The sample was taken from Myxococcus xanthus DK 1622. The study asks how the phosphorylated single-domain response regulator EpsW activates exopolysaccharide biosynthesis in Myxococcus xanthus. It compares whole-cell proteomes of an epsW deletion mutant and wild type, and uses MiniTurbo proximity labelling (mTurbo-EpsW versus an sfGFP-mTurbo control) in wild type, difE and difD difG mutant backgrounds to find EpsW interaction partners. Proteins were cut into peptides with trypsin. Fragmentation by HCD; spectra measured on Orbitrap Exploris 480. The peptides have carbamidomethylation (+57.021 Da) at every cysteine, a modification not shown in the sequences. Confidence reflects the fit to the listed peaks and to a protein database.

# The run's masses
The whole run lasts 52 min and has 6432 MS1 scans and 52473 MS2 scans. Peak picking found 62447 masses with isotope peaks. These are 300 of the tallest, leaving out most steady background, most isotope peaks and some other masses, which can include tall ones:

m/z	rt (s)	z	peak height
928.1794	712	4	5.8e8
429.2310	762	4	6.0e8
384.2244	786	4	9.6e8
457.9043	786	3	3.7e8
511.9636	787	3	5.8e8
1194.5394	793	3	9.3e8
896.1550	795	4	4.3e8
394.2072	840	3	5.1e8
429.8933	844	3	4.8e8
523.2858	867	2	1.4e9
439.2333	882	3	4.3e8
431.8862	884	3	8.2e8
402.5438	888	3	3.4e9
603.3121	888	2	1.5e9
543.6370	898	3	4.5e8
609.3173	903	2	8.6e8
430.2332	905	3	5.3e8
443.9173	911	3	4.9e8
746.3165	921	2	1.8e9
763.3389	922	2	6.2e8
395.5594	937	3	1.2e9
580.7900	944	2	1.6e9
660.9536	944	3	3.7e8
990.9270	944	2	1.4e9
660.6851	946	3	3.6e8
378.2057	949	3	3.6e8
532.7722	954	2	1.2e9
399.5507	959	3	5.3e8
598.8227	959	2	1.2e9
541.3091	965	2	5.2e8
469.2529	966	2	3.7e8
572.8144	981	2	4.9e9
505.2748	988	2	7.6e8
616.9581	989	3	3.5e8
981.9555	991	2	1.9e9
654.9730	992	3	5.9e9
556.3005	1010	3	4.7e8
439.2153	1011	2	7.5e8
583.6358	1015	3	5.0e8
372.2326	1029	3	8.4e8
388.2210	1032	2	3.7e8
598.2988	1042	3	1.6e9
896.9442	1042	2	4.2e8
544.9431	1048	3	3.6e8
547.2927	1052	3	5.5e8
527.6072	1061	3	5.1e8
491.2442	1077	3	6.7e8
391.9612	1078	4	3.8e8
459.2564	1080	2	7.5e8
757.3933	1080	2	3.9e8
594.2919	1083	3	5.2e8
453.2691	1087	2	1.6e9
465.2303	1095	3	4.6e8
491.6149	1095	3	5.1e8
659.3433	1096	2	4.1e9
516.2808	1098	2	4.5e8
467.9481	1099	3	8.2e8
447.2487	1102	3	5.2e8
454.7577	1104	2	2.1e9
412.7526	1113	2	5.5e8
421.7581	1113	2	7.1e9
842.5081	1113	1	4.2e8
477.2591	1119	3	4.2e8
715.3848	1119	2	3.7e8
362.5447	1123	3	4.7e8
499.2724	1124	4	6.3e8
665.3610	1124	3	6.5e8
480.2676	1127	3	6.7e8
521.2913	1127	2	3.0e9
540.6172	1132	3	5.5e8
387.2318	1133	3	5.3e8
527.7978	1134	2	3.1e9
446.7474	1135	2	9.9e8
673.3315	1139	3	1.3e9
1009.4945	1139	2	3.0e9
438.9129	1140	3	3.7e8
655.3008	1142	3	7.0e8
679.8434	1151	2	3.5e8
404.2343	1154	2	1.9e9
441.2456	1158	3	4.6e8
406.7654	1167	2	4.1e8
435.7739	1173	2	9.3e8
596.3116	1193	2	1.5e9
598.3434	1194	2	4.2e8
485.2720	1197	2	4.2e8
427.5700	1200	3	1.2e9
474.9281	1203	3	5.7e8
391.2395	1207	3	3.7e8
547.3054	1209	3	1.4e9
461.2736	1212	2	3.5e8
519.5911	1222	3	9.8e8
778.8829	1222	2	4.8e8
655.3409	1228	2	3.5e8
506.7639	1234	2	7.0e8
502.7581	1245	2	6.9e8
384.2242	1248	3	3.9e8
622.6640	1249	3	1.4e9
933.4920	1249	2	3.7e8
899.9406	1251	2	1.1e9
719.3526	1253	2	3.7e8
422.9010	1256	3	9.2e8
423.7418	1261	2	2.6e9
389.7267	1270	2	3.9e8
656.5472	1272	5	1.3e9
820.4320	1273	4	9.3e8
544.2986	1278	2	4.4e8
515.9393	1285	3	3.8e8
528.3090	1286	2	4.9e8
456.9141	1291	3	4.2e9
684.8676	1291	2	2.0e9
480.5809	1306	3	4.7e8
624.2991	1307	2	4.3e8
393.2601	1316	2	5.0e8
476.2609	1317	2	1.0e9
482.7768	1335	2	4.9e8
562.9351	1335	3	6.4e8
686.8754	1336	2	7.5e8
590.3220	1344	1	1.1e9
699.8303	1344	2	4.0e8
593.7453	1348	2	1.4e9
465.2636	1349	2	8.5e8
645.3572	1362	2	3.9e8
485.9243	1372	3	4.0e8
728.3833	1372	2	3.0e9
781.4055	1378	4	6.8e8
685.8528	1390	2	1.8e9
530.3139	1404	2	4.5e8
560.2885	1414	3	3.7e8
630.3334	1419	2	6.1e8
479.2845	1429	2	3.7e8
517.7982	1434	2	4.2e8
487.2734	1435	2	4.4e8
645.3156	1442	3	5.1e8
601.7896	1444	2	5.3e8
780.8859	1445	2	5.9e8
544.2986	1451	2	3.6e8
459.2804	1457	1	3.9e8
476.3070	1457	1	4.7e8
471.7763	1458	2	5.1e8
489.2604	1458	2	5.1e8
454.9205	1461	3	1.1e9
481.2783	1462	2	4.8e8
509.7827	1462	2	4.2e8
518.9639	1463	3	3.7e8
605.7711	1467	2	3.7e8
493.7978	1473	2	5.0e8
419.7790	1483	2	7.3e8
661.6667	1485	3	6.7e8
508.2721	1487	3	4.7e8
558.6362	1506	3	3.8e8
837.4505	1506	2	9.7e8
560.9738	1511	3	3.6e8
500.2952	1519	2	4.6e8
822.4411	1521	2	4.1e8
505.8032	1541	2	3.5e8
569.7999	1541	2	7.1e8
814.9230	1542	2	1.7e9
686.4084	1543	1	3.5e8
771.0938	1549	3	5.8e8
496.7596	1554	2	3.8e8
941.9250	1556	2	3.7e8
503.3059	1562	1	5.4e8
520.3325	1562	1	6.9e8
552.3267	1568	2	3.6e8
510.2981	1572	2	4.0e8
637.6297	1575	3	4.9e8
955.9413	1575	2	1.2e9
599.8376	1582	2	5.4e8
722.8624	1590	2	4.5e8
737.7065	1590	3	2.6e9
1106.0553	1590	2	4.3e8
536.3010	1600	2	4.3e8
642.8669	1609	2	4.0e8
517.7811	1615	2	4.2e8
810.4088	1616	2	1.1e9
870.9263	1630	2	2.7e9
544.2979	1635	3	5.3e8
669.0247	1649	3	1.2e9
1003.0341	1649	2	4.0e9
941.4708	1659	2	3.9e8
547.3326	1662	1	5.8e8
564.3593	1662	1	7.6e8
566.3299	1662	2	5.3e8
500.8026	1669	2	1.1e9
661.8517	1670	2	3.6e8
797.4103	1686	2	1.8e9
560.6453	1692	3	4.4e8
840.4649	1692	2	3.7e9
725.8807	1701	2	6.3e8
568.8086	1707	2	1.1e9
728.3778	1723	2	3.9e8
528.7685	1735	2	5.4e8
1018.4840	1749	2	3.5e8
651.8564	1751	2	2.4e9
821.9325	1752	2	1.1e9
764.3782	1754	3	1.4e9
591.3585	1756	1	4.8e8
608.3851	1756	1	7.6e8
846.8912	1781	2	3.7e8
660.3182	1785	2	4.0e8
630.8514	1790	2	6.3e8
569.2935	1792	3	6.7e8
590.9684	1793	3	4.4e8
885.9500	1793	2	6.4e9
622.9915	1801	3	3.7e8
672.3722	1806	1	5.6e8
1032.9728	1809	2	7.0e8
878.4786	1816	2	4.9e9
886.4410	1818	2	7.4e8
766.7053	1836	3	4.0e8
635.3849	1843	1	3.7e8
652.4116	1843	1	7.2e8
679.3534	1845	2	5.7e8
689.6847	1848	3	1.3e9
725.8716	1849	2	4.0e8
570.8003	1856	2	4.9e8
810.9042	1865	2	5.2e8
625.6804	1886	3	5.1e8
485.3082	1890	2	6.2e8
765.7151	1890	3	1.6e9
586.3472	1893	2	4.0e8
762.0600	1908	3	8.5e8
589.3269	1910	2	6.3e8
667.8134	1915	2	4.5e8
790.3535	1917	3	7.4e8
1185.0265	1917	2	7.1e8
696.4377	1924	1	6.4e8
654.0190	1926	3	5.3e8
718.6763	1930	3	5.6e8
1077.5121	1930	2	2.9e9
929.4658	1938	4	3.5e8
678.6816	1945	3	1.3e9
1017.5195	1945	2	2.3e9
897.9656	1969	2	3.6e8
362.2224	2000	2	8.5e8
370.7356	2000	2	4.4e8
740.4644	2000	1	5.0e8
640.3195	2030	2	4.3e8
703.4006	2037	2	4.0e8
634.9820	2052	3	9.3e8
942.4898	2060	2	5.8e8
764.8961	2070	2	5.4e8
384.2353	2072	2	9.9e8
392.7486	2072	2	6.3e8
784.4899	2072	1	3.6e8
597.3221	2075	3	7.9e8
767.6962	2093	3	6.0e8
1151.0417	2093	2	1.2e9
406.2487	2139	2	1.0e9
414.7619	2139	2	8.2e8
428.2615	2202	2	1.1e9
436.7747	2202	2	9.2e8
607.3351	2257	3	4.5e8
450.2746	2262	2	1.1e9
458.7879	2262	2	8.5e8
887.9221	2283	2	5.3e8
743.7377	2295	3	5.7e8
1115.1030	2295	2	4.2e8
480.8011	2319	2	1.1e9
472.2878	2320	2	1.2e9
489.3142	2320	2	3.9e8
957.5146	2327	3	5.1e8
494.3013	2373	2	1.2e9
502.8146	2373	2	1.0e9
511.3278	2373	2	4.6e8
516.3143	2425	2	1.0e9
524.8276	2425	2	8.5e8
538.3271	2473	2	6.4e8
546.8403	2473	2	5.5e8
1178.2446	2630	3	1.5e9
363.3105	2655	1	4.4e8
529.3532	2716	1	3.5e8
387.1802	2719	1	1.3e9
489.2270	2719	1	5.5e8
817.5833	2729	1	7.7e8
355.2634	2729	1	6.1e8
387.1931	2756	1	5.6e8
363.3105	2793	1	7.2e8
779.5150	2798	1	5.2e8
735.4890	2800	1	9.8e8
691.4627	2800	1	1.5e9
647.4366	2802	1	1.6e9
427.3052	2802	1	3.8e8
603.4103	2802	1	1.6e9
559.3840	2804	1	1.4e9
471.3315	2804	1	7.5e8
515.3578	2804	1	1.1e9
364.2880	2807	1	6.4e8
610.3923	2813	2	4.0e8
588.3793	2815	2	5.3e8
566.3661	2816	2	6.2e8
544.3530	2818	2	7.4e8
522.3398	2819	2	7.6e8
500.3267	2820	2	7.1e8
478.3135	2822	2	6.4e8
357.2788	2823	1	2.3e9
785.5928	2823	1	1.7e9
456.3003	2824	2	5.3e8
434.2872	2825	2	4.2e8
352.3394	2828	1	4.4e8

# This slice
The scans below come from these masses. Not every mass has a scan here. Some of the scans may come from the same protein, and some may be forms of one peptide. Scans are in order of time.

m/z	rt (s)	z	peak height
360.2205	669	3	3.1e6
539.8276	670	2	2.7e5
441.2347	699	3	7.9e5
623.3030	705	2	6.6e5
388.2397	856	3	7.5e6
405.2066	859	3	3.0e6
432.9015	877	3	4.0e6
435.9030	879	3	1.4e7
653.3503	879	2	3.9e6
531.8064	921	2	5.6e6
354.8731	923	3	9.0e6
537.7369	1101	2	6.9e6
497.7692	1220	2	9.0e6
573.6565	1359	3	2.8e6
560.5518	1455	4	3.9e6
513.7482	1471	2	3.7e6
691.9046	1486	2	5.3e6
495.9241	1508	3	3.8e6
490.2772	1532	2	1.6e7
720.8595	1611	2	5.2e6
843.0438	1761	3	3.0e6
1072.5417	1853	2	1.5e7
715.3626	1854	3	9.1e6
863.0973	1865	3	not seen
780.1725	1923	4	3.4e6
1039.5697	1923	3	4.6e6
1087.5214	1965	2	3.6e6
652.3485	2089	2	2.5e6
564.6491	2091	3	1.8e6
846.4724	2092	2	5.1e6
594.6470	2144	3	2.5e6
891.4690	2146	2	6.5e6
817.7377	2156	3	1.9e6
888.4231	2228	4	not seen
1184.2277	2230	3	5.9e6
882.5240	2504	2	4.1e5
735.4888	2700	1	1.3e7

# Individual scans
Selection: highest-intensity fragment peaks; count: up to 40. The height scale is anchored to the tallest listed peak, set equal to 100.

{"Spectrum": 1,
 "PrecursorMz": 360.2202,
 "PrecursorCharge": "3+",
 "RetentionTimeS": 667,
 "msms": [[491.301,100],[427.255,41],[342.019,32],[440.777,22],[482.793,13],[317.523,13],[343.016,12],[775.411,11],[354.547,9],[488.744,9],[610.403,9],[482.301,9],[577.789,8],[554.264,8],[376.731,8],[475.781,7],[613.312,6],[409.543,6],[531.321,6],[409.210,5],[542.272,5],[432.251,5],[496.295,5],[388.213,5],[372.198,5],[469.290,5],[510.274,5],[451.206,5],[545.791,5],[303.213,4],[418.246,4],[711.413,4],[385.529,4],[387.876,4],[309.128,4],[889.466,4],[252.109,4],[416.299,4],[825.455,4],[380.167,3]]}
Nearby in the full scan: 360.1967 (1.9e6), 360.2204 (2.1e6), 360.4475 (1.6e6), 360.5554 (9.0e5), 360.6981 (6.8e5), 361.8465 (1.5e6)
Annotation:
y(2)+	303.213
parent-NH3+++	354.547
internal-TNR	372.198
y(3)+	416.299
y(7)++	440.777
y(8)-NH3++	482.793
y(8)++	491.301
y(5)+	610.403
Best match: PTNRPPIRK - confident
Protein: Protein translocase subunit SecA (secA, Q1D1H8)

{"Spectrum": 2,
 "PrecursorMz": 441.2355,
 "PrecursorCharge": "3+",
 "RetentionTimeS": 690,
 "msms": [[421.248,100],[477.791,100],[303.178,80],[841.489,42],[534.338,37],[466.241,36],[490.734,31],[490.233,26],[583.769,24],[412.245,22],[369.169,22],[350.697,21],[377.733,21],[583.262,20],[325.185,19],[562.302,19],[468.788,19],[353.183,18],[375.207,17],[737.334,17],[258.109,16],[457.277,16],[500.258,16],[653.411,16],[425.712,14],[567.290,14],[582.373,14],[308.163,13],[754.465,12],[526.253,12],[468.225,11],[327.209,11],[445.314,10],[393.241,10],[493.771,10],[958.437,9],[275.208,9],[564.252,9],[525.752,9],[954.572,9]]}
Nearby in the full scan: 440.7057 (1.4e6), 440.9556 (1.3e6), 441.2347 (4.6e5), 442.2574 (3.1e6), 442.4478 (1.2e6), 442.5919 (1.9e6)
Annotation:
y(3)+	303.178
b(5)+	457.277
y(5)-CH4SO+	500.258
y(5)+	564.252
Best match: KGAVTISTNM(ox)AGR - probable
Protein: Protein translocase subunit SecA (secA, Q1D1H8)

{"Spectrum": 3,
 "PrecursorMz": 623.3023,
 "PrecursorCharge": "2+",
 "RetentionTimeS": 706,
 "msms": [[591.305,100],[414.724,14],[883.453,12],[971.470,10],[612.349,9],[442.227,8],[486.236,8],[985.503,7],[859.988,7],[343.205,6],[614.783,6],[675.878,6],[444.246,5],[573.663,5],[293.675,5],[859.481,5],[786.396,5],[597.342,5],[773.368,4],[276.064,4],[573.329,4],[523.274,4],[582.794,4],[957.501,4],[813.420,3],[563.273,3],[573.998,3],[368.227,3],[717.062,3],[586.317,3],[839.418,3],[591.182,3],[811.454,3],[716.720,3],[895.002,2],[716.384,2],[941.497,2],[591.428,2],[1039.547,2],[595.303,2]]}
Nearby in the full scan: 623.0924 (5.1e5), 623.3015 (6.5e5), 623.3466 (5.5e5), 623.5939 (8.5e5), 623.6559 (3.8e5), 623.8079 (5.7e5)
Annotation: no ion series assigned
Best match: no confident match
Part of the spectrum fits: LRAQTQDTAPAEAAPEAK (3+), giving y(4)+ 444.246, y(6)+ 586.317, y(8)+ 786.396, b(7)+ 813.420, y(9)+ 883.453, b(9)+ 985.503

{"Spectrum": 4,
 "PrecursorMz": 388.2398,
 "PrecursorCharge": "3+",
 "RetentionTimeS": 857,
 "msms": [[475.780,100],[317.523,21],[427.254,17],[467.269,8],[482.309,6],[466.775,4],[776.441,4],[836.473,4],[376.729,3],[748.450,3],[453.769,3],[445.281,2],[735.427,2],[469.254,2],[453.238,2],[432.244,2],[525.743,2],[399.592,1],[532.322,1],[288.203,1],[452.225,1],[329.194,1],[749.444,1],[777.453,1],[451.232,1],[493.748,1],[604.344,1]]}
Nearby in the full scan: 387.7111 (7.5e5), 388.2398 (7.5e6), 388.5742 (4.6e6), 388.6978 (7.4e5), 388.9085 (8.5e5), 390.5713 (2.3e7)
Annotation:
y(2)+	288.203
y(8)+++	317.523
y(6)++	376.729
y(7)++	427.254
y(8)-H2O++	466.775
y(8)-NH3++	467.269
internal-PTNR	469.254
y(8)++	475.780
y(4)+	482.309
y(9)++	532.322
y(6)-NH3+	735.427
y(7)-NH3+	836.473
Best match: VIPTNRPPIR - confident
Protein: Protein translocase subunit SecA (secA, Q1D1H8)

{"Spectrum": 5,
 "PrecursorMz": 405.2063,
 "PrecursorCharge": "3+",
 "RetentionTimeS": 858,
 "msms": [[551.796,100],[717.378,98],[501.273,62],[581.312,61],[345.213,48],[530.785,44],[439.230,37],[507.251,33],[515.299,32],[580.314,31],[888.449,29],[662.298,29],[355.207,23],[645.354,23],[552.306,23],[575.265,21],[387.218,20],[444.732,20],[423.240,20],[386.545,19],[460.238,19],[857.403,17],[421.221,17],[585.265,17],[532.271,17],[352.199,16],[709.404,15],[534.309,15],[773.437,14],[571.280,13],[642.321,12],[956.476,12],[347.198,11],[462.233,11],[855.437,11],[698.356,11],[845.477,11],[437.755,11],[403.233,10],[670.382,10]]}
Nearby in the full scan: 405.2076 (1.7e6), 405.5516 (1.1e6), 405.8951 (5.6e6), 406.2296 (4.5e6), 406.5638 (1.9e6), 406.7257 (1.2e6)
Annotation:
y(3)+	345.213
b(3)+	352.199
b(4)-H2O+	421.221
b(4)+	439.230
y(4)+	460.238
b(5)-H2O+	534.309
b(5)+	552.306
y(5)+	575.265
y(6)+	662.298
Best match: THLSLSDDPTK - confident
Protein: Formate--tetrahydrofolate ligase (fhs, Q1DFW5)

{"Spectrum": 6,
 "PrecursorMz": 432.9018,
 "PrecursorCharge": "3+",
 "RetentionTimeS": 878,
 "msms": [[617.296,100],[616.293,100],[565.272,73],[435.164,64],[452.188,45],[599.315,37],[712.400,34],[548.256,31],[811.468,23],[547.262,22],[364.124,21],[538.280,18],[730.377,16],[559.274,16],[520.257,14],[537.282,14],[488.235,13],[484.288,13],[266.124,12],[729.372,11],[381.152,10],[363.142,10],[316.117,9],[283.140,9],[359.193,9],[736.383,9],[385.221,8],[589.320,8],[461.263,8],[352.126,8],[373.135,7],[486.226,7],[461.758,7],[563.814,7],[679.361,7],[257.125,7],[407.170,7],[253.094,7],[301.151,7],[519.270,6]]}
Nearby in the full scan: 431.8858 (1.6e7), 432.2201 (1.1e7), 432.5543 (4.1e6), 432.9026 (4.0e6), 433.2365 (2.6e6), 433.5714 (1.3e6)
Annotation:
b(3)+	257.125
y(3)+	385.221
y(8)-H2O++	461.263
y(8)-NH3++	461.758
y(4)+	484.288
y(5)+	599.315
y(6)+	712.400
y(7)+	811.468
Best match: GQATQVLDVHTK - confident
Protein: DUF4292 domain-containing protein (MXAN_4668, Q1D3D9)
Probable second peptide in the scan: QHDALLGAEDPK (3+), giving b(2)+ 266.124, y(3)+ 359.193, b(3)+ 381.152, b(4)+ 452.188, y(4)+ 488.235, y(5)+ 559.274, b(5)+ 565.272, y(6)+ 616.293

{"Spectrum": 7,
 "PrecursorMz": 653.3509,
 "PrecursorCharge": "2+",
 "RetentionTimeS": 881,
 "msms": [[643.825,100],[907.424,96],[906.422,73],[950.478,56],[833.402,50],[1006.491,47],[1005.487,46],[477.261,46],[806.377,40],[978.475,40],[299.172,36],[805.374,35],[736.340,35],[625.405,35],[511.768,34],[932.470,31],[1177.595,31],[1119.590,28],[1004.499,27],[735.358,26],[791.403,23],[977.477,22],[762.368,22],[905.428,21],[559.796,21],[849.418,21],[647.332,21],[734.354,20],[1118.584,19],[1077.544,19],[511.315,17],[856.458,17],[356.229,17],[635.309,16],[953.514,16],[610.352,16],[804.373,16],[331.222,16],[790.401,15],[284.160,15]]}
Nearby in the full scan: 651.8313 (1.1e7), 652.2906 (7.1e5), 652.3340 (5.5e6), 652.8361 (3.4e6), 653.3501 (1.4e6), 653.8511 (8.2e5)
Annotation:
b(4)+	356.229
y(7)+	736.340
y(8)+	849.418
y(9)-H2O+	932.470
y(9)+	950.478
y(12)+	1177.595
Best match: KGAVTISTNMAGR - probable
Protein: Protein translocase subunit SecA (secA, Q1D1H8)

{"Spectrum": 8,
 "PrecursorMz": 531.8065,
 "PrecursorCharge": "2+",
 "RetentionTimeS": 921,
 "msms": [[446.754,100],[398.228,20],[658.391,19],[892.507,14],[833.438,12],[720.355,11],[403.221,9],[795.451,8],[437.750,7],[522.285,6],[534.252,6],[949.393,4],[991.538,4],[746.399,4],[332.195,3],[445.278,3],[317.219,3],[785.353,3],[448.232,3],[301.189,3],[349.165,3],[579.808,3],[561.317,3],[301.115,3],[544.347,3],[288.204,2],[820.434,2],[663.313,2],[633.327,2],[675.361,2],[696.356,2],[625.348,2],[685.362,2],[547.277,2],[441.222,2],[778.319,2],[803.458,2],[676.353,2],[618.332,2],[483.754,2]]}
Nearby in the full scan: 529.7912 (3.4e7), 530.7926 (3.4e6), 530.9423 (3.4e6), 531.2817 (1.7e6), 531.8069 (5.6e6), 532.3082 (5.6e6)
Annotation:
y(3)+	332.195
internal-PHN	349.165
y(7)++	398.228
y(4)+	445.278
y(8)++	446.754
internal-PHNV	448.232
y(5)+	544.347
internal-PHNVL	561.317
b(6)+	618.332
y(6)+	658.391
internal-PHNVLN	675.361
y(7)+	795.451
y(8)+	892.507
Best match: GIPHNVLNAK - confident
Protein: Protein translocase subunit SecA (secA, Q1D1H8)

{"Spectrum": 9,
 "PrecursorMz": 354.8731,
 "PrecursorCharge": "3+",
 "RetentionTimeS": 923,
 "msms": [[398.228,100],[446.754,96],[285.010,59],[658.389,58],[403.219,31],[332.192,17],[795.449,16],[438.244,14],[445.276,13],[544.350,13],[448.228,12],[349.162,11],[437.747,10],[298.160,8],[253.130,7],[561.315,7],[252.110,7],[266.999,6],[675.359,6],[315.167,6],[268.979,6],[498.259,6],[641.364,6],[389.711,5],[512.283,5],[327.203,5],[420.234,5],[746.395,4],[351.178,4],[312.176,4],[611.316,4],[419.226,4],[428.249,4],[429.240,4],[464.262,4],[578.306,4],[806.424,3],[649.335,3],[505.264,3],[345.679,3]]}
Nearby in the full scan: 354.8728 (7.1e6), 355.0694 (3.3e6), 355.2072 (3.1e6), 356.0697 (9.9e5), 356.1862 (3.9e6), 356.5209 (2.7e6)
The same neutral mass as scan 8, in a different charge state and at about the same time. Recurring here: scan 8's y(3)+, y(4)+, y(5)+, y(6)+, y(7)+, y(7)++ and y(8)++.
Annotation:
internal-HN	252.110
y(3)-NH3+	315.167
internal-NVL	327.203
y(3)+	332.192
internal-PHN	349.162
internal-HNV	351.178
y(7)-NH3++	389.711
y(7)++	398.228
y(4)-NH3+	428.249
y(8)-NH3++	438.244
y(4)+	445.276
y(8)++	446.754
internal-PHNV	448.228
internal-HNVL	464.262
y(5)+	544.350
internal-PHNVL	561.315
y(6)-NH3+	641.364
y(6)+	658.389
internal-PHNVLN	675.359
y(7)+	795.449
Best match: GIPHNVLNAK - confident
Protein: Protein translocase subunit SecA (secA, Q1D1H8)

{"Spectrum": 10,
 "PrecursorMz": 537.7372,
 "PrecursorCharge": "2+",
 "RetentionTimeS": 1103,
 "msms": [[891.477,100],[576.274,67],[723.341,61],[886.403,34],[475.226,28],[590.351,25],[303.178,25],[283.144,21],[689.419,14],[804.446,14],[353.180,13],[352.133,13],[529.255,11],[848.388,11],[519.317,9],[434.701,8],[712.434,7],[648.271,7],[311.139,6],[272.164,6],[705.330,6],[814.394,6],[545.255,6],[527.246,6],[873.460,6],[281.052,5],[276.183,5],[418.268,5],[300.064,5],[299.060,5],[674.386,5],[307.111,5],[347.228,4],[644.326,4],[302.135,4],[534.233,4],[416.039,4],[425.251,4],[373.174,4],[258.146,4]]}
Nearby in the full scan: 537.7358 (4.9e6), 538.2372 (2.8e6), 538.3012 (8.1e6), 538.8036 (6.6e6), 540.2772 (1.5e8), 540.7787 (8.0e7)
Annotation: no ion series assigned
Best match: unassigned
Part of the spectrum fits: AISDVATAVTK (2+), giving y(3)+ 347.228, y(4)+ 418.268, y(5)+ 519.317, y(6)+ 590.351, y(7)+ 689.419, y(8)+ 804.446, y(9)+ 891.477

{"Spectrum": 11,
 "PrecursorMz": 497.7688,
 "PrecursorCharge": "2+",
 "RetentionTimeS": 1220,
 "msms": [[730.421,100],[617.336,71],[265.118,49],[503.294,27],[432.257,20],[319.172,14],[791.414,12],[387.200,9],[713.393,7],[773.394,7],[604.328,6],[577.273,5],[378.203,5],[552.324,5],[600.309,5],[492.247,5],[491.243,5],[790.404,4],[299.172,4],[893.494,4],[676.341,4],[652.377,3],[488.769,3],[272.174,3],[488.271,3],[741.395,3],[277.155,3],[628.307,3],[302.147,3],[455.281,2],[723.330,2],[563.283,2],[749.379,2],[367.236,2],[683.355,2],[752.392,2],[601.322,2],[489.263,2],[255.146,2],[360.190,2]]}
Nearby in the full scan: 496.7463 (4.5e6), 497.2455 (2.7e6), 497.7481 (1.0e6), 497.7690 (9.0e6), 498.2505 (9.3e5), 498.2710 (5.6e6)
Annotation:
b(2)+	265.118
internal-YL	277.155
internal-LNA	299.172
y(3)-NH3+	302.147
y(3)+	319.172
b(3)-H2O+	360.190
b(3)+	378.203
y(4)+	432.257
parent-H2O++	488.769
b(4)+	492.247
y(5)+	503.294
b(5)+	563.283
y(6)-NH3+	600.309
y(6)+	617.336
y(7)-NH3+	713.393
y(7)+	730.421
Best match: TYLNALSGR - confident
Protein: Protein translocase subunit SecA (secA, Q1D1H8)

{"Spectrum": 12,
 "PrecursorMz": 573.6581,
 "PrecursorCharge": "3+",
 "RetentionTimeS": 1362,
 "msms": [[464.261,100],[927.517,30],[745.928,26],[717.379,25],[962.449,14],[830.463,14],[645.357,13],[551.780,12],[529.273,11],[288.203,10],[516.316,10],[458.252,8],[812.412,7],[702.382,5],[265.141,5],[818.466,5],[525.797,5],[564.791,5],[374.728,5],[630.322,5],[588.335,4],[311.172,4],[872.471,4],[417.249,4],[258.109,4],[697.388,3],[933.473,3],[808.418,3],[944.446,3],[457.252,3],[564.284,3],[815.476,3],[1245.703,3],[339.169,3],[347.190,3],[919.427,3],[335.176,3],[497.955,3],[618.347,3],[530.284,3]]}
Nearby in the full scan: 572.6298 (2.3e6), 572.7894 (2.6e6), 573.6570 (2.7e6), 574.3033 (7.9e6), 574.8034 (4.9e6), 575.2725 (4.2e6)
Annotation:
y(5)++	265.141
y(5)+	529.273
y(6)+	630.322
y(14)++	745.928
Best match: VEPANRVPLLTPADAR - probable
Protein: Phosphoglucomutase/phosphomannomutase (MXAN_5717, Q1D0G8)
Probable second peptide in the scan: GYPIEQLAEK (2+), giving y(3)+ 347.190, y(5)+ 588.335, y(6)+ 717.379, y(7)+ 830.463, y(8)+ 927.517

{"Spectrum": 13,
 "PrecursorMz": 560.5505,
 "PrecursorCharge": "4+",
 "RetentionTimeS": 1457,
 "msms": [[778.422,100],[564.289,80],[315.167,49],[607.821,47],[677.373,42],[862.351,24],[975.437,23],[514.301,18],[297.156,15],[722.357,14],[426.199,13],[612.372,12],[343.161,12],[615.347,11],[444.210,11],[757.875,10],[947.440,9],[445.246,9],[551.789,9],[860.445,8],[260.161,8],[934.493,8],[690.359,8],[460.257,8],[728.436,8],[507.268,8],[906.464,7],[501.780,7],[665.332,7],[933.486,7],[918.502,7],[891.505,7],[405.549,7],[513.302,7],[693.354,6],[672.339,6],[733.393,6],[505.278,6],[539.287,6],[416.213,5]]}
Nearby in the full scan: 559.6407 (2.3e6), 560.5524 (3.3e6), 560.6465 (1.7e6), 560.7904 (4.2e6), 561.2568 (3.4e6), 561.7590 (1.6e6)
Annotation:
y(11)+++	405.549
y(9)++	501.780
b(5)+	513.302
y(11)++	607.821
b(6)+	612.372
y(12)++	665.332
y(13)++	722.357
y(14)++	757.875
Best match: VKADVVLANDPDADRLAVMAR - probable
Protein: Phosphoglucomutase/phosphomannomutase (MXAN_5717, Q1D0G8)

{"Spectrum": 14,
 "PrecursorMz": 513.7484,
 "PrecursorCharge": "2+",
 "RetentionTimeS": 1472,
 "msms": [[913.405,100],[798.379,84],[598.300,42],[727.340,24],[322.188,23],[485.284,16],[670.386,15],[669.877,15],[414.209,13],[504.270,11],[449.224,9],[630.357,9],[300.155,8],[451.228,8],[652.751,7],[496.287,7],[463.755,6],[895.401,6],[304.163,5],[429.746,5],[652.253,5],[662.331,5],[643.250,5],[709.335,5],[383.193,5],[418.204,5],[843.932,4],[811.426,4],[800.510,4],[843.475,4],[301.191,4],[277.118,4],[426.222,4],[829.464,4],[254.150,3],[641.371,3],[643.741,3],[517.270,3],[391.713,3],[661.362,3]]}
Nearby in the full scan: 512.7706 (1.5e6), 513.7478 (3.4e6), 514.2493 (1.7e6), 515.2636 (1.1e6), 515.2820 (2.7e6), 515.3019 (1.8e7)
Annotation:
internal-EF	277.118
b(3)+	300.155
y(2)+	322.188
y(3)+	451.228
y(4)+	598.300
y(5)-H2O+	709.335
y(5)+	727.340
y(6)+	798.379
y(7)-H2O+	895.401
y(7)+	913.405
Best match: IDAEFEFR - confident
Protein: SnoaL-like domain-containing protein (MXAN_7348, Q1CVW7)

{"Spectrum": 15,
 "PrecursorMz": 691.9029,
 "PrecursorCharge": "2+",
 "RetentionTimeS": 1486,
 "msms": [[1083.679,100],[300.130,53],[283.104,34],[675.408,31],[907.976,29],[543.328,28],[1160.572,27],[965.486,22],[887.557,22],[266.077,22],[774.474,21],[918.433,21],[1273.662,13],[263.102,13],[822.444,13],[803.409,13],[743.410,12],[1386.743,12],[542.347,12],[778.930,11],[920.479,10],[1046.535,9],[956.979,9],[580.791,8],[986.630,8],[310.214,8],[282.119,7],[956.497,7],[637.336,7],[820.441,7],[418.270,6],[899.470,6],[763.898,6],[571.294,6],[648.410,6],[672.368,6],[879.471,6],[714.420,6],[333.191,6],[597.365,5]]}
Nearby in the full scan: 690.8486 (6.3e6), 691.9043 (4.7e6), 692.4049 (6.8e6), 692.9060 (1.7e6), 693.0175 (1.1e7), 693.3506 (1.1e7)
Annotation:
b(3)-H2O+	282.119
b(3)-NH3+	283.104
b(3)+	300.130
internal-PVL	310.214
y(4)+	418.270
y(11)++	542.347
y(12)-H2O++	597.365
y(7)+	675.408
y(8)+	774.474
y(9)+	887.557
y(10)+	986.630
y(11)+	1083.679
Best match: NGQPVLVGTVSIAK - probable
Protein: Protein translocase subunit SecA (secA, Q1D1H8)

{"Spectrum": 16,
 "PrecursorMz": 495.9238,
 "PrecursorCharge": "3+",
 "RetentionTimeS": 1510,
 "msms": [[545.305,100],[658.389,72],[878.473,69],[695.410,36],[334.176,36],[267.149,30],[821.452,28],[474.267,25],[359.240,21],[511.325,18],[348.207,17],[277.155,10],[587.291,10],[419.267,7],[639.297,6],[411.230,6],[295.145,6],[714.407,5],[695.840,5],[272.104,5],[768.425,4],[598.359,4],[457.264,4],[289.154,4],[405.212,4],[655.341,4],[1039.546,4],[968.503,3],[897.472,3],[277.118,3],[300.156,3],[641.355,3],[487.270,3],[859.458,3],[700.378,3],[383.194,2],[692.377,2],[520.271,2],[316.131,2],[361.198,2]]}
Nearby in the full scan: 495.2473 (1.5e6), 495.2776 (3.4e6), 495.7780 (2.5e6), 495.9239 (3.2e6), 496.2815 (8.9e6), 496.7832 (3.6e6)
Annotation:
b(2)+	277.118
y(9)++	520.271
y(5)+	655.341
y(6)+	768.425
y(7)+	897.472
y(8)+	968.503
y(9)+	1039.546
Best match: FEAVAAEIEELHK - probable
Protein: Protein translocase subunit SecA (secA, Q1D1H8)

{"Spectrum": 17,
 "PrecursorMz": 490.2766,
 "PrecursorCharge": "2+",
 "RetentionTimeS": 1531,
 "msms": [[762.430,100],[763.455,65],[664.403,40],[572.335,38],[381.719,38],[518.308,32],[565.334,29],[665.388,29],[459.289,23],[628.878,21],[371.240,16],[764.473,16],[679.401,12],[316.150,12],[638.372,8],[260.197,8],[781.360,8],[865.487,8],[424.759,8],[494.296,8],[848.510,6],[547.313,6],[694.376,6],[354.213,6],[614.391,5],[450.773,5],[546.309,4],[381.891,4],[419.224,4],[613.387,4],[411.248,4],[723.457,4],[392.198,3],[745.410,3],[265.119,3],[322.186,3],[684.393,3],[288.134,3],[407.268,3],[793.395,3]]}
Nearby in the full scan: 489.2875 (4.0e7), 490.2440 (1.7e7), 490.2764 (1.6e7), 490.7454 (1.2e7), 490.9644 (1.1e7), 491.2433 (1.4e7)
Annotation:
y(2)+	260.197
b(3)+	316.150
y(3)+	407.268
y(4)+	494.296
y(5)+	565.334
y(6)+	664.403
Best match: SEVVASFLK - confident
Protein: Protein translocase subunit SecA (secA, Q1D1H8)

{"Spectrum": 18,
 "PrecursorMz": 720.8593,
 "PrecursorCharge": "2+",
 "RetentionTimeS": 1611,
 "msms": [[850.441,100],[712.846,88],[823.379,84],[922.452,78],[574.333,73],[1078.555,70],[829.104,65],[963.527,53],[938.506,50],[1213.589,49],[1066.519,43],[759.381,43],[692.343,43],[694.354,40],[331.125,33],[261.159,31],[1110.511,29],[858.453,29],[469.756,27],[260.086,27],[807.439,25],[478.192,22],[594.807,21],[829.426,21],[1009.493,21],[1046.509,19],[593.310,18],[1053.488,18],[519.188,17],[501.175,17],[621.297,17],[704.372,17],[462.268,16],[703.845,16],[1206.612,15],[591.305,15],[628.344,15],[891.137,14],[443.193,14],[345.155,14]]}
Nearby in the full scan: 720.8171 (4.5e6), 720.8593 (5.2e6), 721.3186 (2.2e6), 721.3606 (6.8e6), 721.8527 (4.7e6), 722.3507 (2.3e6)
Annotation:
b(3)-H2O+	345.155
b(4)+	478.192
y(6)+	574.333
y(11)-H2O++	594.807
y(7)-NH3+	704.372
y(8)+	850.441
y(9)+	963.527
y(10)+	1078.555
y(11)+	1206.612
Best match: FSQDLEFGTAGLR - probable
Protein: Phosphoglucomutase/phosphomannomutase (MXAN_5717, Q1D0G8)
Probable second peptide in the scan: GSDAGMVMAELM(ox)GR (2+), giving b(3)+ 260.086, b(4)+ 331.125, b(6)+ 519.188, y(6)+ 692.343, y(7)+ 823.379, y(8)+ 922.452, y(9)+ 1053.488, y(10)+ 1110.511

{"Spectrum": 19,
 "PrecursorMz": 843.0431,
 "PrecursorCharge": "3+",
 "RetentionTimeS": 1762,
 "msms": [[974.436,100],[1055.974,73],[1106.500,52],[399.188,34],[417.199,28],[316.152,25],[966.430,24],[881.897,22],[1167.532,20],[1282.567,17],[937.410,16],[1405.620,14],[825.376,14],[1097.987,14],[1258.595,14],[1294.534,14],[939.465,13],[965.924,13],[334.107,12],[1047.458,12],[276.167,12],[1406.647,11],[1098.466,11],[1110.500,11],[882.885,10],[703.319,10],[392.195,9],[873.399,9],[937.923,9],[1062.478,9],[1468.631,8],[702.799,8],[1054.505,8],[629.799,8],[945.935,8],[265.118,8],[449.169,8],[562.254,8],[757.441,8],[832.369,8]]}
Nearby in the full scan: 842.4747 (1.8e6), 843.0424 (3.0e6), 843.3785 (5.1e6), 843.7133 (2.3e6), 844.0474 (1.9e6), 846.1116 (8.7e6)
Annotation:
internal-TY	265.118
b(3)+	316.152
y(3)+	392.195
b(4)-H2O+	399.188
b(4)+	417.199
b(5)-H2O+	562.254
y(10)++	629.799
y(11)++	703.319
y(14)-NH3++	873.399
y(14)++	881.897
y(15)-NH3++	937.410
y(7)+	939.465
y(15)++	945.935
y(16)-NH3++	965.924
y(16)-NH3++ iso1	966.430
y(16)++	974.436
y(17)-NH3++	1047.458
y(8)+	1054.505
y(17)++	1055.974
y(18)-NH3++	1097.987
y(18)++	1106.500
y(10)+	1258.595
Best match: SDITYGQNNEFGFDYLRDNMK - confident
Protein: Protein translocase subunit SecA (secA, Q1D1H8)

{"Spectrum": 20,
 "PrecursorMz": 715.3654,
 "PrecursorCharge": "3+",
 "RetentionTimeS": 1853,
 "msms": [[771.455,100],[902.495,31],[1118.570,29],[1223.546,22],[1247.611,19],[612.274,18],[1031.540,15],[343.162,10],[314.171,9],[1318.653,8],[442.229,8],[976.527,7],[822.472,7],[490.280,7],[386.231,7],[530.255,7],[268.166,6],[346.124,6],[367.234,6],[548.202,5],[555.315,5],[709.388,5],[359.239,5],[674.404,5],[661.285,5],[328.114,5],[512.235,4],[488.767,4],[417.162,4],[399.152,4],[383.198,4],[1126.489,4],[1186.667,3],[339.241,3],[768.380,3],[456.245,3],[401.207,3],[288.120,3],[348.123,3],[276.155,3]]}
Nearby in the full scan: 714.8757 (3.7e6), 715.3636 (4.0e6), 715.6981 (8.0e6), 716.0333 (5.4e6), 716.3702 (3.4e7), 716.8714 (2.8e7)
Annotation:
internal-IPG	268.166
y(2)+	276.155
b(3)+	343.162
internal-VIPG	367.234
b(4)+	442.229
internal-DQVI	456.245
b(5)+	555.315
y(10)++	612.274
b(7)+	709.388
y(6)+	768.380
b(8)+	822.472
y(9)+	1126.489
y(10)+	1223.546
Best match: VDQVIPGLVPDQDYTLDEK - confident
Protein: Protein translocase subunit SecA (secA, Q1D1H8)

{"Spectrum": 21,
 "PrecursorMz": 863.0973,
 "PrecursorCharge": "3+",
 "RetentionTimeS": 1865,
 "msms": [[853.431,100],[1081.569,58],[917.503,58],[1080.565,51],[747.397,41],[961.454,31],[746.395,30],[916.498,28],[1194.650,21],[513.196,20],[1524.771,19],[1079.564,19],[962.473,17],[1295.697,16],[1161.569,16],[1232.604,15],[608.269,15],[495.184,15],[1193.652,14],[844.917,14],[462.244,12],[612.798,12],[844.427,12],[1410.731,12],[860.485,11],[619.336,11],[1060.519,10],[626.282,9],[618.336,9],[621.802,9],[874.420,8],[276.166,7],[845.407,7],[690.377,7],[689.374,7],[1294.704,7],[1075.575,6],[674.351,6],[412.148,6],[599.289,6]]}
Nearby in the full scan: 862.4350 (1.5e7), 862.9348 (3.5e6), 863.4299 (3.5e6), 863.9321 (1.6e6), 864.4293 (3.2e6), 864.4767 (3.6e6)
Annotation:
y(4)+	599.289
b(11)-H2O++	612.798
b(11)++	621.802
y(14)++	844.917
y(6)+	874.420
y(7)+	961.454
y(8)+	1060.519
y(9)+	1161.569
y(10)+	1232.604
Best match: EGVKIENENQTLATVSFQNYFR - probable
Protein: Protein translocase subunit SecA (secA, Q1D1H8)

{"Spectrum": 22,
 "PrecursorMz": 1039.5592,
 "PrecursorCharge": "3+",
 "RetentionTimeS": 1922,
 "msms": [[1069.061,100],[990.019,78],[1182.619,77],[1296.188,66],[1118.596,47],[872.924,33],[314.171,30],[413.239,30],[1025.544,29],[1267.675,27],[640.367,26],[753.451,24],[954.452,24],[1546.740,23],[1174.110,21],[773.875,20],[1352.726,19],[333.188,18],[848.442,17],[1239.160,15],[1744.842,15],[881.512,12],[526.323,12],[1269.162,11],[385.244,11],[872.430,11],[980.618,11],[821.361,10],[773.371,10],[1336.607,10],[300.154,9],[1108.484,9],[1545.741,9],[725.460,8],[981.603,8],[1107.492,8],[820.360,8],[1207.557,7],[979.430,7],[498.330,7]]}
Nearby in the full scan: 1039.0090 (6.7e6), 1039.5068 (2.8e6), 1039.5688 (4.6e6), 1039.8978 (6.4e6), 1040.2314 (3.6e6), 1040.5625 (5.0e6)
Annotation:
internal-AEV	300.154
b(3)+	314.171
y(3)+	333.188
a(4)+	385.244
b(4)+	413.239
a(5)+	498.330
b(5)+	526.323
b(7)+	640.367
a(8)+	725.460
b(8)+	753.451
y(16)++	848.442
b(9)+	881.512
y(19)++	990.019
y(20)++	1025.544
y(21)++	1069.061
y(22)++	1118.596
y(23)-NH3++	1174.110
y(23)++	1182.619
y(24)++	1239.160
y(25)++	1267.675
y(26)++	1296.188
y(27)++	1352.726
Best match: LAEVLGGIQVSAPSVPVVTNVEARPNADASR - probable
Protein: Malonyl CoA-acyl carrier protein transacylase (fabD, Q1D340)

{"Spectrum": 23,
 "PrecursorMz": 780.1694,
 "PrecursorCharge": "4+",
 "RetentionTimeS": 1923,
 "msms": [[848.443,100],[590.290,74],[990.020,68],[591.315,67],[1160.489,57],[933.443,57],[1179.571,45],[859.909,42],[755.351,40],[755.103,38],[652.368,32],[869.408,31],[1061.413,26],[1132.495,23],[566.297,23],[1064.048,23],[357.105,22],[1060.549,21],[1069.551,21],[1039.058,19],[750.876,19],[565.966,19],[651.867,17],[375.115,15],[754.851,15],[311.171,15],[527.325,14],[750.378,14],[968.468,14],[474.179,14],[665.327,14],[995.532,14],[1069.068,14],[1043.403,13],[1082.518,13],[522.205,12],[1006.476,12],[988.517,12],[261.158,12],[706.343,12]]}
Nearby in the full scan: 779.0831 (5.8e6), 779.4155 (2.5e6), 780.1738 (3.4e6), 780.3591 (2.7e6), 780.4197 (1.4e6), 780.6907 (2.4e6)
Annotation:
y(16)+++	565.966
y(16)+++ iso1	566.297
y(14)++	750.378
y(14)++ iso1	750.876
y(16)++	848.443
y(8)-NH3+	869.408
y(19)++	990.020
y(21)-NH3++	1060.549
y(21)++	1069.068
Best match: LAEVLGGIQ(deam)VSAPSVPVVTNVEARPNADASR - unlikely or LAEVLGGIQVSAPSVPVVTNVEARPNADASR isolated at M+1 - unlikely
Deamidation and a 13C precursor both add about 1 Da.
Protein: Malonyl CoA-acyl carrier protein transacylase (fabD, Q1D340), if the peptide is right

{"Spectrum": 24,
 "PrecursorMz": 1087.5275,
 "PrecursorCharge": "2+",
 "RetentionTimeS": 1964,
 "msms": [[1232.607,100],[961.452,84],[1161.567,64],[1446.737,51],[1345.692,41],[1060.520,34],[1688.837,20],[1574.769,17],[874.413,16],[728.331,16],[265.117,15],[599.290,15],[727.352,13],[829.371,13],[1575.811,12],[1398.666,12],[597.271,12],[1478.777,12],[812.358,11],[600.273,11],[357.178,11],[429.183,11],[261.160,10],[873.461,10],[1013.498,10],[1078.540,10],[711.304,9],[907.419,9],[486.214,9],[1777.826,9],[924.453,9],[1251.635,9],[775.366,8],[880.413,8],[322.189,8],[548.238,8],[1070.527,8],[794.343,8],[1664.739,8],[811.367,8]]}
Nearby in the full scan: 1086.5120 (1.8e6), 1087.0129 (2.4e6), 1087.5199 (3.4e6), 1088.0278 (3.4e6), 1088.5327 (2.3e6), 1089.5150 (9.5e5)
Against scan 21, the neutral mass is about 413.23 Da lighter. Shared peaks include that scan's y(4)+, y(6)+, y(7)+, y(8)+, y(9)+ and y(10)+.
Annotation:
y(2)+	322.189
b(3)+	357.178
b(4)+	486.214
y(4)+	599.290
b(5)+	600.273
b(6)-NH3+	711.304
y(5)+	727.352
b(6)+	728.331
b(7)-H2O+	811.367
b(7)+	829.371
y(6)+	874.413
b(8)-H2O+	924.453
y(7)+	961.452
b(9)+	1013.498
y(8)+	1060.520
parent-H2O++	1078.540
y(9)+	1161.567
y(10)+	1232.607
y(11)+	1345.692
y(12)+	1446.737
y(13)+	1574.769
y(14)+	1688.837
Best match: IENENQTLATVSFQNYFR - confident
Protein: Protein translocase subunit SecA (secA, Q1D1H8)

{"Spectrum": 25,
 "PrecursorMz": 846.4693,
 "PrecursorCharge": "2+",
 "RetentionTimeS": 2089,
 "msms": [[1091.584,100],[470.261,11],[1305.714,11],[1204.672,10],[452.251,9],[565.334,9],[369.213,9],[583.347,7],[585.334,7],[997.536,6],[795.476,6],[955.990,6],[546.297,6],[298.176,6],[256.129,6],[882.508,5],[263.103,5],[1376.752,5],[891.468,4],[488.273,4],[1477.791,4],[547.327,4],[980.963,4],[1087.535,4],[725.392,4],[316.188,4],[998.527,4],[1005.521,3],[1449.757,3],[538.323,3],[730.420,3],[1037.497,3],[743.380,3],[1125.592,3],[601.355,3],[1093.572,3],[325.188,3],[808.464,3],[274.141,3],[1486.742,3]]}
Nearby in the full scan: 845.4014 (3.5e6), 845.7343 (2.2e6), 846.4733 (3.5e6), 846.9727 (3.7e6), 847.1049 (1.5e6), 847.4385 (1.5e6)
Annotation:
internal-TAT-H2O	256.129
internal-TAT	274.141
b(3)-H2O+	298.176
b(3)+	316.188
b(4)-H2O+	369.213
b(5)-H2O+	470.261
b(5)+	488.273
y(10)++	546.297
b(6)-H2O+	583.347
b(6)+	601.355
y(7)+	730.420
y(10)+	1091.584
y(11)+	1204.672
y(12)+	1305.714
y(13)+	1376.752
y(14)+	1477.791
Best match: TLTATLPTYLNALSGR - probable
Protein: Protein translocase subunit SecA (secA, Q1D1H8)
Probable second peptide in the scan: EGKDNPFLSVPNLQDSPIPEALR (3+), giving y(5)+ 585.334, y(7)+ 795.476, y(8)+ 882.508, y(9)+ 997.536, b(10)+ 1087.535, y(10)+ 1125.592

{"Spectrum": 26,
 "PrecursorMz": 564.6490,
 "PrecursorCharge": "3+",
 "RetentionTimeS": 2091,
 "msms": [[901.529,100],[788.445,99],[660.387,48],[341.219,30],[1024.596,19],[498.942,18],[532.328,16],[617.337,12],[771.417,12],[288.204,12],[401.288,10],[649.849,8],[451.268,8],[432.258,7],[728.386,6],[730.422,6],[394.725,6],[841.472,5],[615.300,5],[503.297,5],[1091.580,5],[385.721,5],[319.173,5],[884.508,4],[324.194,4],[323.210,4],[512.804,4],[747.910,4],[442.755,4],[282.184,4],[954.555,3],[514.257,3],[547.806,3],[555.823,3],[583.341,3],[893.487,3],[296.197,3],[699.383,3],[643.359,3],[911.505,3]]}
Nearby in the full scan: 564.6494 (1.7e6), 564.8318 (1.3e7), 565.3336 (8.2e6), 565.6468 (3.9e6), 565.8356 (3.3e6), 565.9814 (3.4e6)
Relative to scan 11, the neutral mass is about 697.40 Da heavier. The peaks in common include that scan's y(3)+, y(4)+, y(5)+, y(6)+ and y(7)+.
Annotation:
y(3)+	319.173
y(4)+	432.258
y(5)+	503.297
y(6)+	617.337
y(7)+	730.422
y(8)+	893.487
y(10)+	1091.580
Best match: TLTATLPTYLNALSGR - probable
Protein: Protein translocase subunit SecA (secA, Q1D1H8)
Probable second peptide in the scan: LSPVDASALLLTHMAR (3+), giving y(4)+ 514.257, y(6)+ 728.386, y(7)+ 841.472, y(8)+ 954.555

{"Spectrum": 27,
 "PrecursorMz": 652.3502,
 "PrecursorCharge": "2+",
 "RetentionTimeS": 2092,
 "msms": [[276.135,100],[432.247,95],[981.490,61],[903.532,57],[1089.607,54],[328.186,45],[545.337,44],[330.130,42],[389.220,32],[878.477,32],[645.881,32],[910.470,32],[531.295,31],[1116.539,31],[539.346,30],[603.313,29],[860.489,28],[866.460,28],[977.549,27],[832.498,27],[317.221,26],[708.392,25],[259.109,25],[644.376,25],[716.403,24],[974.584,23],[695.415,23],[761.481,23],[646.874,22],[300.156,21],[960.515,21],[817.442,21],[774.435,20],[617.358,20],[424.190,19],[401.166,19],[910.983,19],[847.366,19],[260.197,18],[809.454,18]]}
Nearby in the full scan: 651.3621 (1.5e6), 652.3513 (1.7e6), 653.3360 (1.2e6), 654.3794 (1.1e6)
Annotation:
y(2)+	260.197
b(3)+	330.130
b(4)+	401.166
y(8)+	832.498
y(9)+	903.532
y(10)+	974.584
y(11)+	1089.607
Best match: DVDAAAAM(ox)VALLK - likely

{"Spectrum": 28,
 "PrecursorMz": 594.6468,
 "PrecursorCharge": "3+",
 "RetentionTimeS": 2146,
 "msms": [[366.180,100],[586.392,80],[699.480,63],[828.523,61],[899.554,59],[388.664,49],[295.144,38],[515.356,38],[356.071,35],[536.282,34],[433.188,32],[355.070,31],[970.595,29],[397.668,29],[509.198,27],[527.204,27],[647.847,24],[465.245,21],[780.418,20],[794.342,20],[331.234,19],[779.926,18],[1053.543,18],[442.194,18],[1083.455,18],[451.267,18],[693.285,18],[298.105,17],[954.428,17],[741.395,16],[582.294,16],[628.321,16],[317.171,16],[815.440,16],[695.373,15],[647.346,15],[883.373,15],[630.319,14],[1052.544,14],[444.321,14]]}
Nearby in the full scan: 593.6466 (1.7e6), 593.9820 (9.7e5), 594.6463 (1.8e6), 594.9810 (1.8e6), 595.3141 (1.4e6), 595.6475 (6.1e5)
Annotation:
b(3)-NH3+	298.105
y(3)+	331.234
y(4)+	444.321
b(5)-H2O+	509.198
y(5)+	515.356
b(5)+	527.204
y(6)+	586.392
b(7)-H2O+	693.285
y(7)+	699.480
b(8)-H2O+	794.342
y(8)+	828.523
b(9)+	883.373
y(9)+	899.554
b(10)+	954.428
y(10)+	970.595
b(11)+	1083.455
Best match: QADPDPSTAAELAALLAK - confident
Protein: Phosphoglucomutase/phosphomannomutase (MXAN_5717, Q1D0G8)

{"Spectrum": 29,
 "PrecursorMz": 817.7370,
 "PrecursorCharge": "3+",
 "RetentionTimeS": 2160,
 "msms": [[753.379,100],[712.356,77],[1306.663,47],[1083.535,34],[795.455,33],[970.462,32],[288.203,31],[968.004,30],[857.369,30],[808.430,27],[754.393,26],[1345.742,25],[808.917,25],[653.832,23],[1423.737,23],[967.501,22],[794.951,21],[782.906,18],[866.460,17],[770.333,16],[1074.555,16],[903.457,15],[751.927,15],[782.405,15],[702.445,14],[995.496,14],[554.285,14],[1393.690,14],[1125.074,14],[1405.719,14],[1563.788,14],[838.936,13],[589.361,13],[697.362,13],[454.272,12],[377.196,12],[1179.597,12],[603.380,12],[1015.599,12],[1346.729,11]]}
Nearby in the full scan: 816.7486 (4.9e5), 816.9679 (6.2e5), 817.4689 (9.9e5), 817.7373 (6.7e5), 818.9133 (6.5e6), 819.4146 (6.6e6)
Annotation:
y(6)++	377.196
internal-PEDVL	554.285
y(11)++	653.832
y(6)+	753.379
y(14)++	782.405
y(14)++ iso1	782.906
y(15)++	838.936
y(7)+	866.460
y(16)++	903.457
y(18)++	967.501
y(18)++ iso1	968.004
y(20)++	1074.555
y(21)++	1125.074
y(11)+	1306.663
y(12)+	1393.690
y(14)+	1563.788
Best match: AMTDVGAELGLSPEDVLPWGTHR - probable
Protein: Formate--tetrahydrofolate ligase (fhs, Q1DFW5)

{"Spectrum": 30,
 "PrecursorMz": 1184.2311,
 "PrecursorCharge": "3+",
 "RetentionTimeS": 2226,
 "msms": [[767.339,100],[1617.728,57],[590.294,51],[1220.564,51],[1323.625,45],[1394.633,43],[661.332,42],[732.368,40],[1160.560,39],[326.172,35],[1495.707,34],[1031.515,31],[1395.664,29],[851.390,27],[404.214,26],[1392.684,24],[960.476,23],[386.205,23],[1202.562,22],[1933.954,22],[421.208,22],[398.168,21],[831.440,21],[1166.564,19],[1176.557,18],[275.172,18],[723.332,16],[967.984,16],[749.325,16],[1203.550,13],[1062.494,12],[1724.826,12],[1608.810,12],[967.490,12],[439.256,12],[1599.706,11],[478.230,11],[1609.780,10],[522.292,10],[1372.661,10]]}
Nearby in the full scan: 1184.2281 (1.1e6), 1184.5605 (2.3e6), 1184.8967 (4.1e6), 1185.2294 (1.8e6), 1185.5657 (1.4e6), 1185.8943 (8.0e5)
Annotation:
y(2)+	275.172
internal-PLD	326.172
y(3)-H2O+	386.205
internal-PDGQ	398.168
y(3)+	404.214
internal-PPPE	421.208
internal-PLDL	439.256
y(4)+	590.294
y(5)+	661.332
y(6)+	732.368
b(8)-H2O+	749.325
b(8)+	767.339
y(7)+	831.440
y(8)+	960.476
y(17)++	967.490
y(17)++ iso1	967.984
y(9)+	1031.515
b(11)+	1062.494
y(10)+	1160.560
b(13)-H2O+	1202.562
b(13)+	1220.564
y(11)+	1323.625
y(26)++	1392.684
y(13)+	1495.707
b(17)-H2O+	1599.706
b(17)+	1617.728
y(17)+	1933.954
Best match: ASMGPPPEPPTSAPDGQPLDLTAYEAEVAAWEQK - confident
Protein: Protein translocase subunit SecA (secA, Q1D1H8)

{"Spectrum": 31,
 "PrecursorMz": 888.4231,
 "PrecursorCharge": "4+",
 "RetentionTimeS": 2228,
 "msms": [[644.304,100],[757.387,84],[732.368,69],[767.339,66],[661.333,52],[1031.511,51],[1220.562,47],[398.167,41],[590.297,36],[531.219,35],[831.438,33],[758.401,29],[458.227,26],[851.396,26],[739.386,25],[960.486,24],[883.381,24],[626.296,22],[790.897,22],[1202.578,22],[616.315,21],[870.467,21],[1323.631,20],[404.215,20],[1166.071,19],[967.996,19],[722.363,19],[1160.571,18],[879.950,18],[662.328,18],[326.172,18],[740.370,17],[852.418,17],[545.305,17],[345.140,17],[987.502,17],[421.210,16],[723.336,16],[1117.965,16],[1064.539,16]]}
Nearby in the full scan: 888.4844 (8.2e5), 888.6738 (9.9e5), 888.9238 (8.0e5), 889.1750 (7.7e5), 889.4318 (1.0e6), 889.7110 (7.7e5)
Same neutral mass as scan 30, at another charge and at about the same time. Recurring here: that scan's y(4)+, y(5)+, y(6)+, y(7)+, y(8)+, y(9)+, y(10)+ and y(11)+.
Annotation:
internal-PLD	326.172
internal-PDGQ	398.167
y(3)+	404.215
internal-PPPE	421.210
y(4)+	590.297
y(5)-NH3+	644.304
y(5)+	661.333
y(11)++	662.328
y(6)+	732.368
b(8)+	767.339
y(7)+	831.438
y(8)+	960.486
y(9)+	1031.511
y(10)+	1160.571
y(21)++	1166.071
b(13)+	1220.562
y(11)+	1323.631
Best match: ASMGPPPEPPTSAPDGQPLDLTAYEAEVAAWEQK - probable
Protein: Protein translocase subunit SecA (secA, Q1D1H8)

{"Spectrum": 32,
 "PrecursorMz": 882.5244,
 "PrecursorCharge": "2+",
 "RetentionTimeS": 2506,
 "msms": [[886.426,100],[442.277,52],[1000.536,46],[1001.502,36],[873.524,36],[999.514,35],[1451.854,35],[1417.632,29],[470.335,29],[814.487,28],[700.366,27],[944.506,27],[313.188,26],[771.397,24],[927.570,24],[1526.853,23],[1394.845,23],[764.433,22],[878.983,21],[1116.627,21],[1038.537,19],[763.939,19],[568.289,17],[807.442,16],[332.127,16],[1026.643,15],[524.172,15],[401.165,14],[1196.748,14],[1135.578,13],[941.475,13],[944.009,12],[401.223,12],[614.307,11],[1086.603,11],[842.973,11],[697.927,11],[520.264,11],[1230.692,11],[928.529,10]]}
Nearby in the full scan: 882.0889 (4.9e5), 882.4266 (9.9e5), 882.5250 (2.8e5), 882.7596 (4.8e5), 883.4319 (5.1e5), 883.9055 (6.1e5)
Annotation:
b(3)+	313.188
y(4)+	470.335
y(13)++	697.927
y(7)+	814.487
parent-H2O++	873.524
y(8)+	927.570
y(9)+	1026.643
y(11)+	1196.748
y(13)+	1394.845
Best match: QALGPTGLVLGWTPLLK - probable
Protein: SnoaL-like domain-containing protein (MXAN_7348, Q1CVW7)
Probable second peptide in the scan: SVIGDEPFGVLLGDDMIDAEEPGIR (3+), giving y(4)+ 442.277, y(6)+ 700.366, y(7)+ 771.397, y(8)+ 886.426, y(9)+ 999.514, b(10)+ 1001.502, y(13)+ 1417.632

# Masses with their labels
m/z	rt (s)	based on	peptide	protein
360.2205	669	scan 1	PTNRPPIRK	secA
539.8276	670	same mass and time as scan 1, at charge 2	PTNRPPIRK	secA
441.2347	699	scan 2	KGAVTISTNM(ox)AGR	secA
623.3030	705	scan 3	unassigned	-
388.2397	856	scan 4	VIPTNRPPIR	secA
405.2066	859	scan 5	THLSLSDDPTK	fhs
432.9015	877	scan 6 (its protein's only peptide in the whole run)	GQATQVLDVHTK	DUF4292 domain-containing protein (Q1D3D9) (rests on one peptide)
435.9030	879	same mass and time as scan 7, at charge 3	KGAVTISTNMAGR	secA
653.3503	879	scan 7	KGAVTISTNMAGR	secA
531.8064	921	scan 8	GIPHNVLNAK	secA
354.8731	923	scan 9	GIPHNVLNAK	secA
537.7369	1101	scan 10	unassigned	-
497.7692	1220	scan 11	TYLNALSGR	secA
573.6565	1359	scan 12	VEPANRVPLLTPADAR	Phosphoglucomutase/phosphomannomutase (Q1D0G8)
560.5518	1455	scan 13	VKADVVLANDPDADRLAVMAR	Phosphoglucomutase/phosphomannomutase (Q1D0G8)
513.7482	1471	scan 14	IDAEFEFR	SnoaL-like domain-containing protein (Q1CVW7)
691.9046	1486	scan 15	NGQPVLVGTVSIAK	secA
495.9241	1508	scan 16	FEAVAAEIEELHK	secA
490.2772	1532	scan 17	SEVVASFLK	secA
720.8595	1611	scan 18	FSQDLEFGTAGLR	Phosphoglucomutase/phosphomannomutase (Q1D0G8)
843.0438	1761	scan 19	SDITYGQNNEFGFDYLRDNMK	secA
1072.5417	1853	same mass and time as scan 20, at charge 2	VDQVIPGLVPDQDYTLDEK	secA
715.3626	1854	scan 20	VDQVIPGLVPDQDYTLDEK	secA
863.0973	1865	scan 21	EGVKIENENQTLATVSFQNYFR	secA
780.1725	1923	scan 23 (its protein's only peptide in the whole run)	LAEVLGGIQ(deam)VSAPSVPVVTNVEARPNADASR (only a guess)	fabD, if the peptide is right (rests on one peptide)
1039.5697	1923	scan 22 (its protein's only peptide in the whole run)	LAEVLGGIQVSAPSVPVVTNVEARPNADASR	fabD (rests on one peptide)
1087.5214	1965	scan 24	IENENQTLATVSFQNYFR	secA
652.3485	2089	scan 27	DVDAAAAM(ox)VALLK (uncertain)	-
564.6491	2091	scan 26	TLTATLPTYLNALSGR	secA
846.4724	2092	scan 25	TLTATLPTYLNALSGR	secA
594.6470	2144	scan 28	QADPDPSTAAELAALLAK	Phosphoglucomutase/phosphomannomutase (Q1D0G8)
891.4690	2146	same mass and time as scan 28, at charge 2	QADPDPSTAAELAALLAK	Phosphoglucomutase/phosphomannomutase (Q1D0G8)
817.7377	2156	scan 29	AMTDVGAELGLSPEDVLPWGTHR	fhs
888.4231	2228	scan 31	ASMGPPPEPPTSAPDGQPLDLTAYEAEVAAWEQK	secA
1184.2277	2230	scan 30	ASMGPPPEPPTSAPDGQPLDLTAYEAEVAAWEQK	secA
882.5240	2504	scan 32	QALGPTGLVLGWTPLLK	SnoaL-like domain-containing protein (Q1CVW7)
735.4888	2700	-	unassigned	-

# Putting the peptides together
- Scans 1, 2, 4, 7, 8, 9, 11, 15, 16, 17, 19, 20, 21, 24, 25, 26, 30 and 31: 14 peptides of Protein translocase subunit SecA (secA, Q1D1H8). These scans cover residues 109-124, 172-192, 239-257, 343-364, 393-403, 417-452, 455-464, 479-491 and 507-540 of its 940 residues.
- Scans 5 and 29: 2 peptides of Formate--tetrahydrofolate ligase (fhs, Q1DFW5). These scans cover residues 5-27 and 481-491 of its 551 residues.
- Scans 12, 13, 18 and 28: 4 peptides of Phosphoglucomutase/phosphomannomutase (MXAN_5717, Q1D0G8). These scans cover residues 15-32, 42-54, 184-199 and 296-316 of its 575 residues.
- Scans 14 and 32: 2 peptides of SnoaL-like domain-containing protein (MXAN_7348, Q1CVW7). These scans cover residues 95-102 and 121-137 of its 160 residues.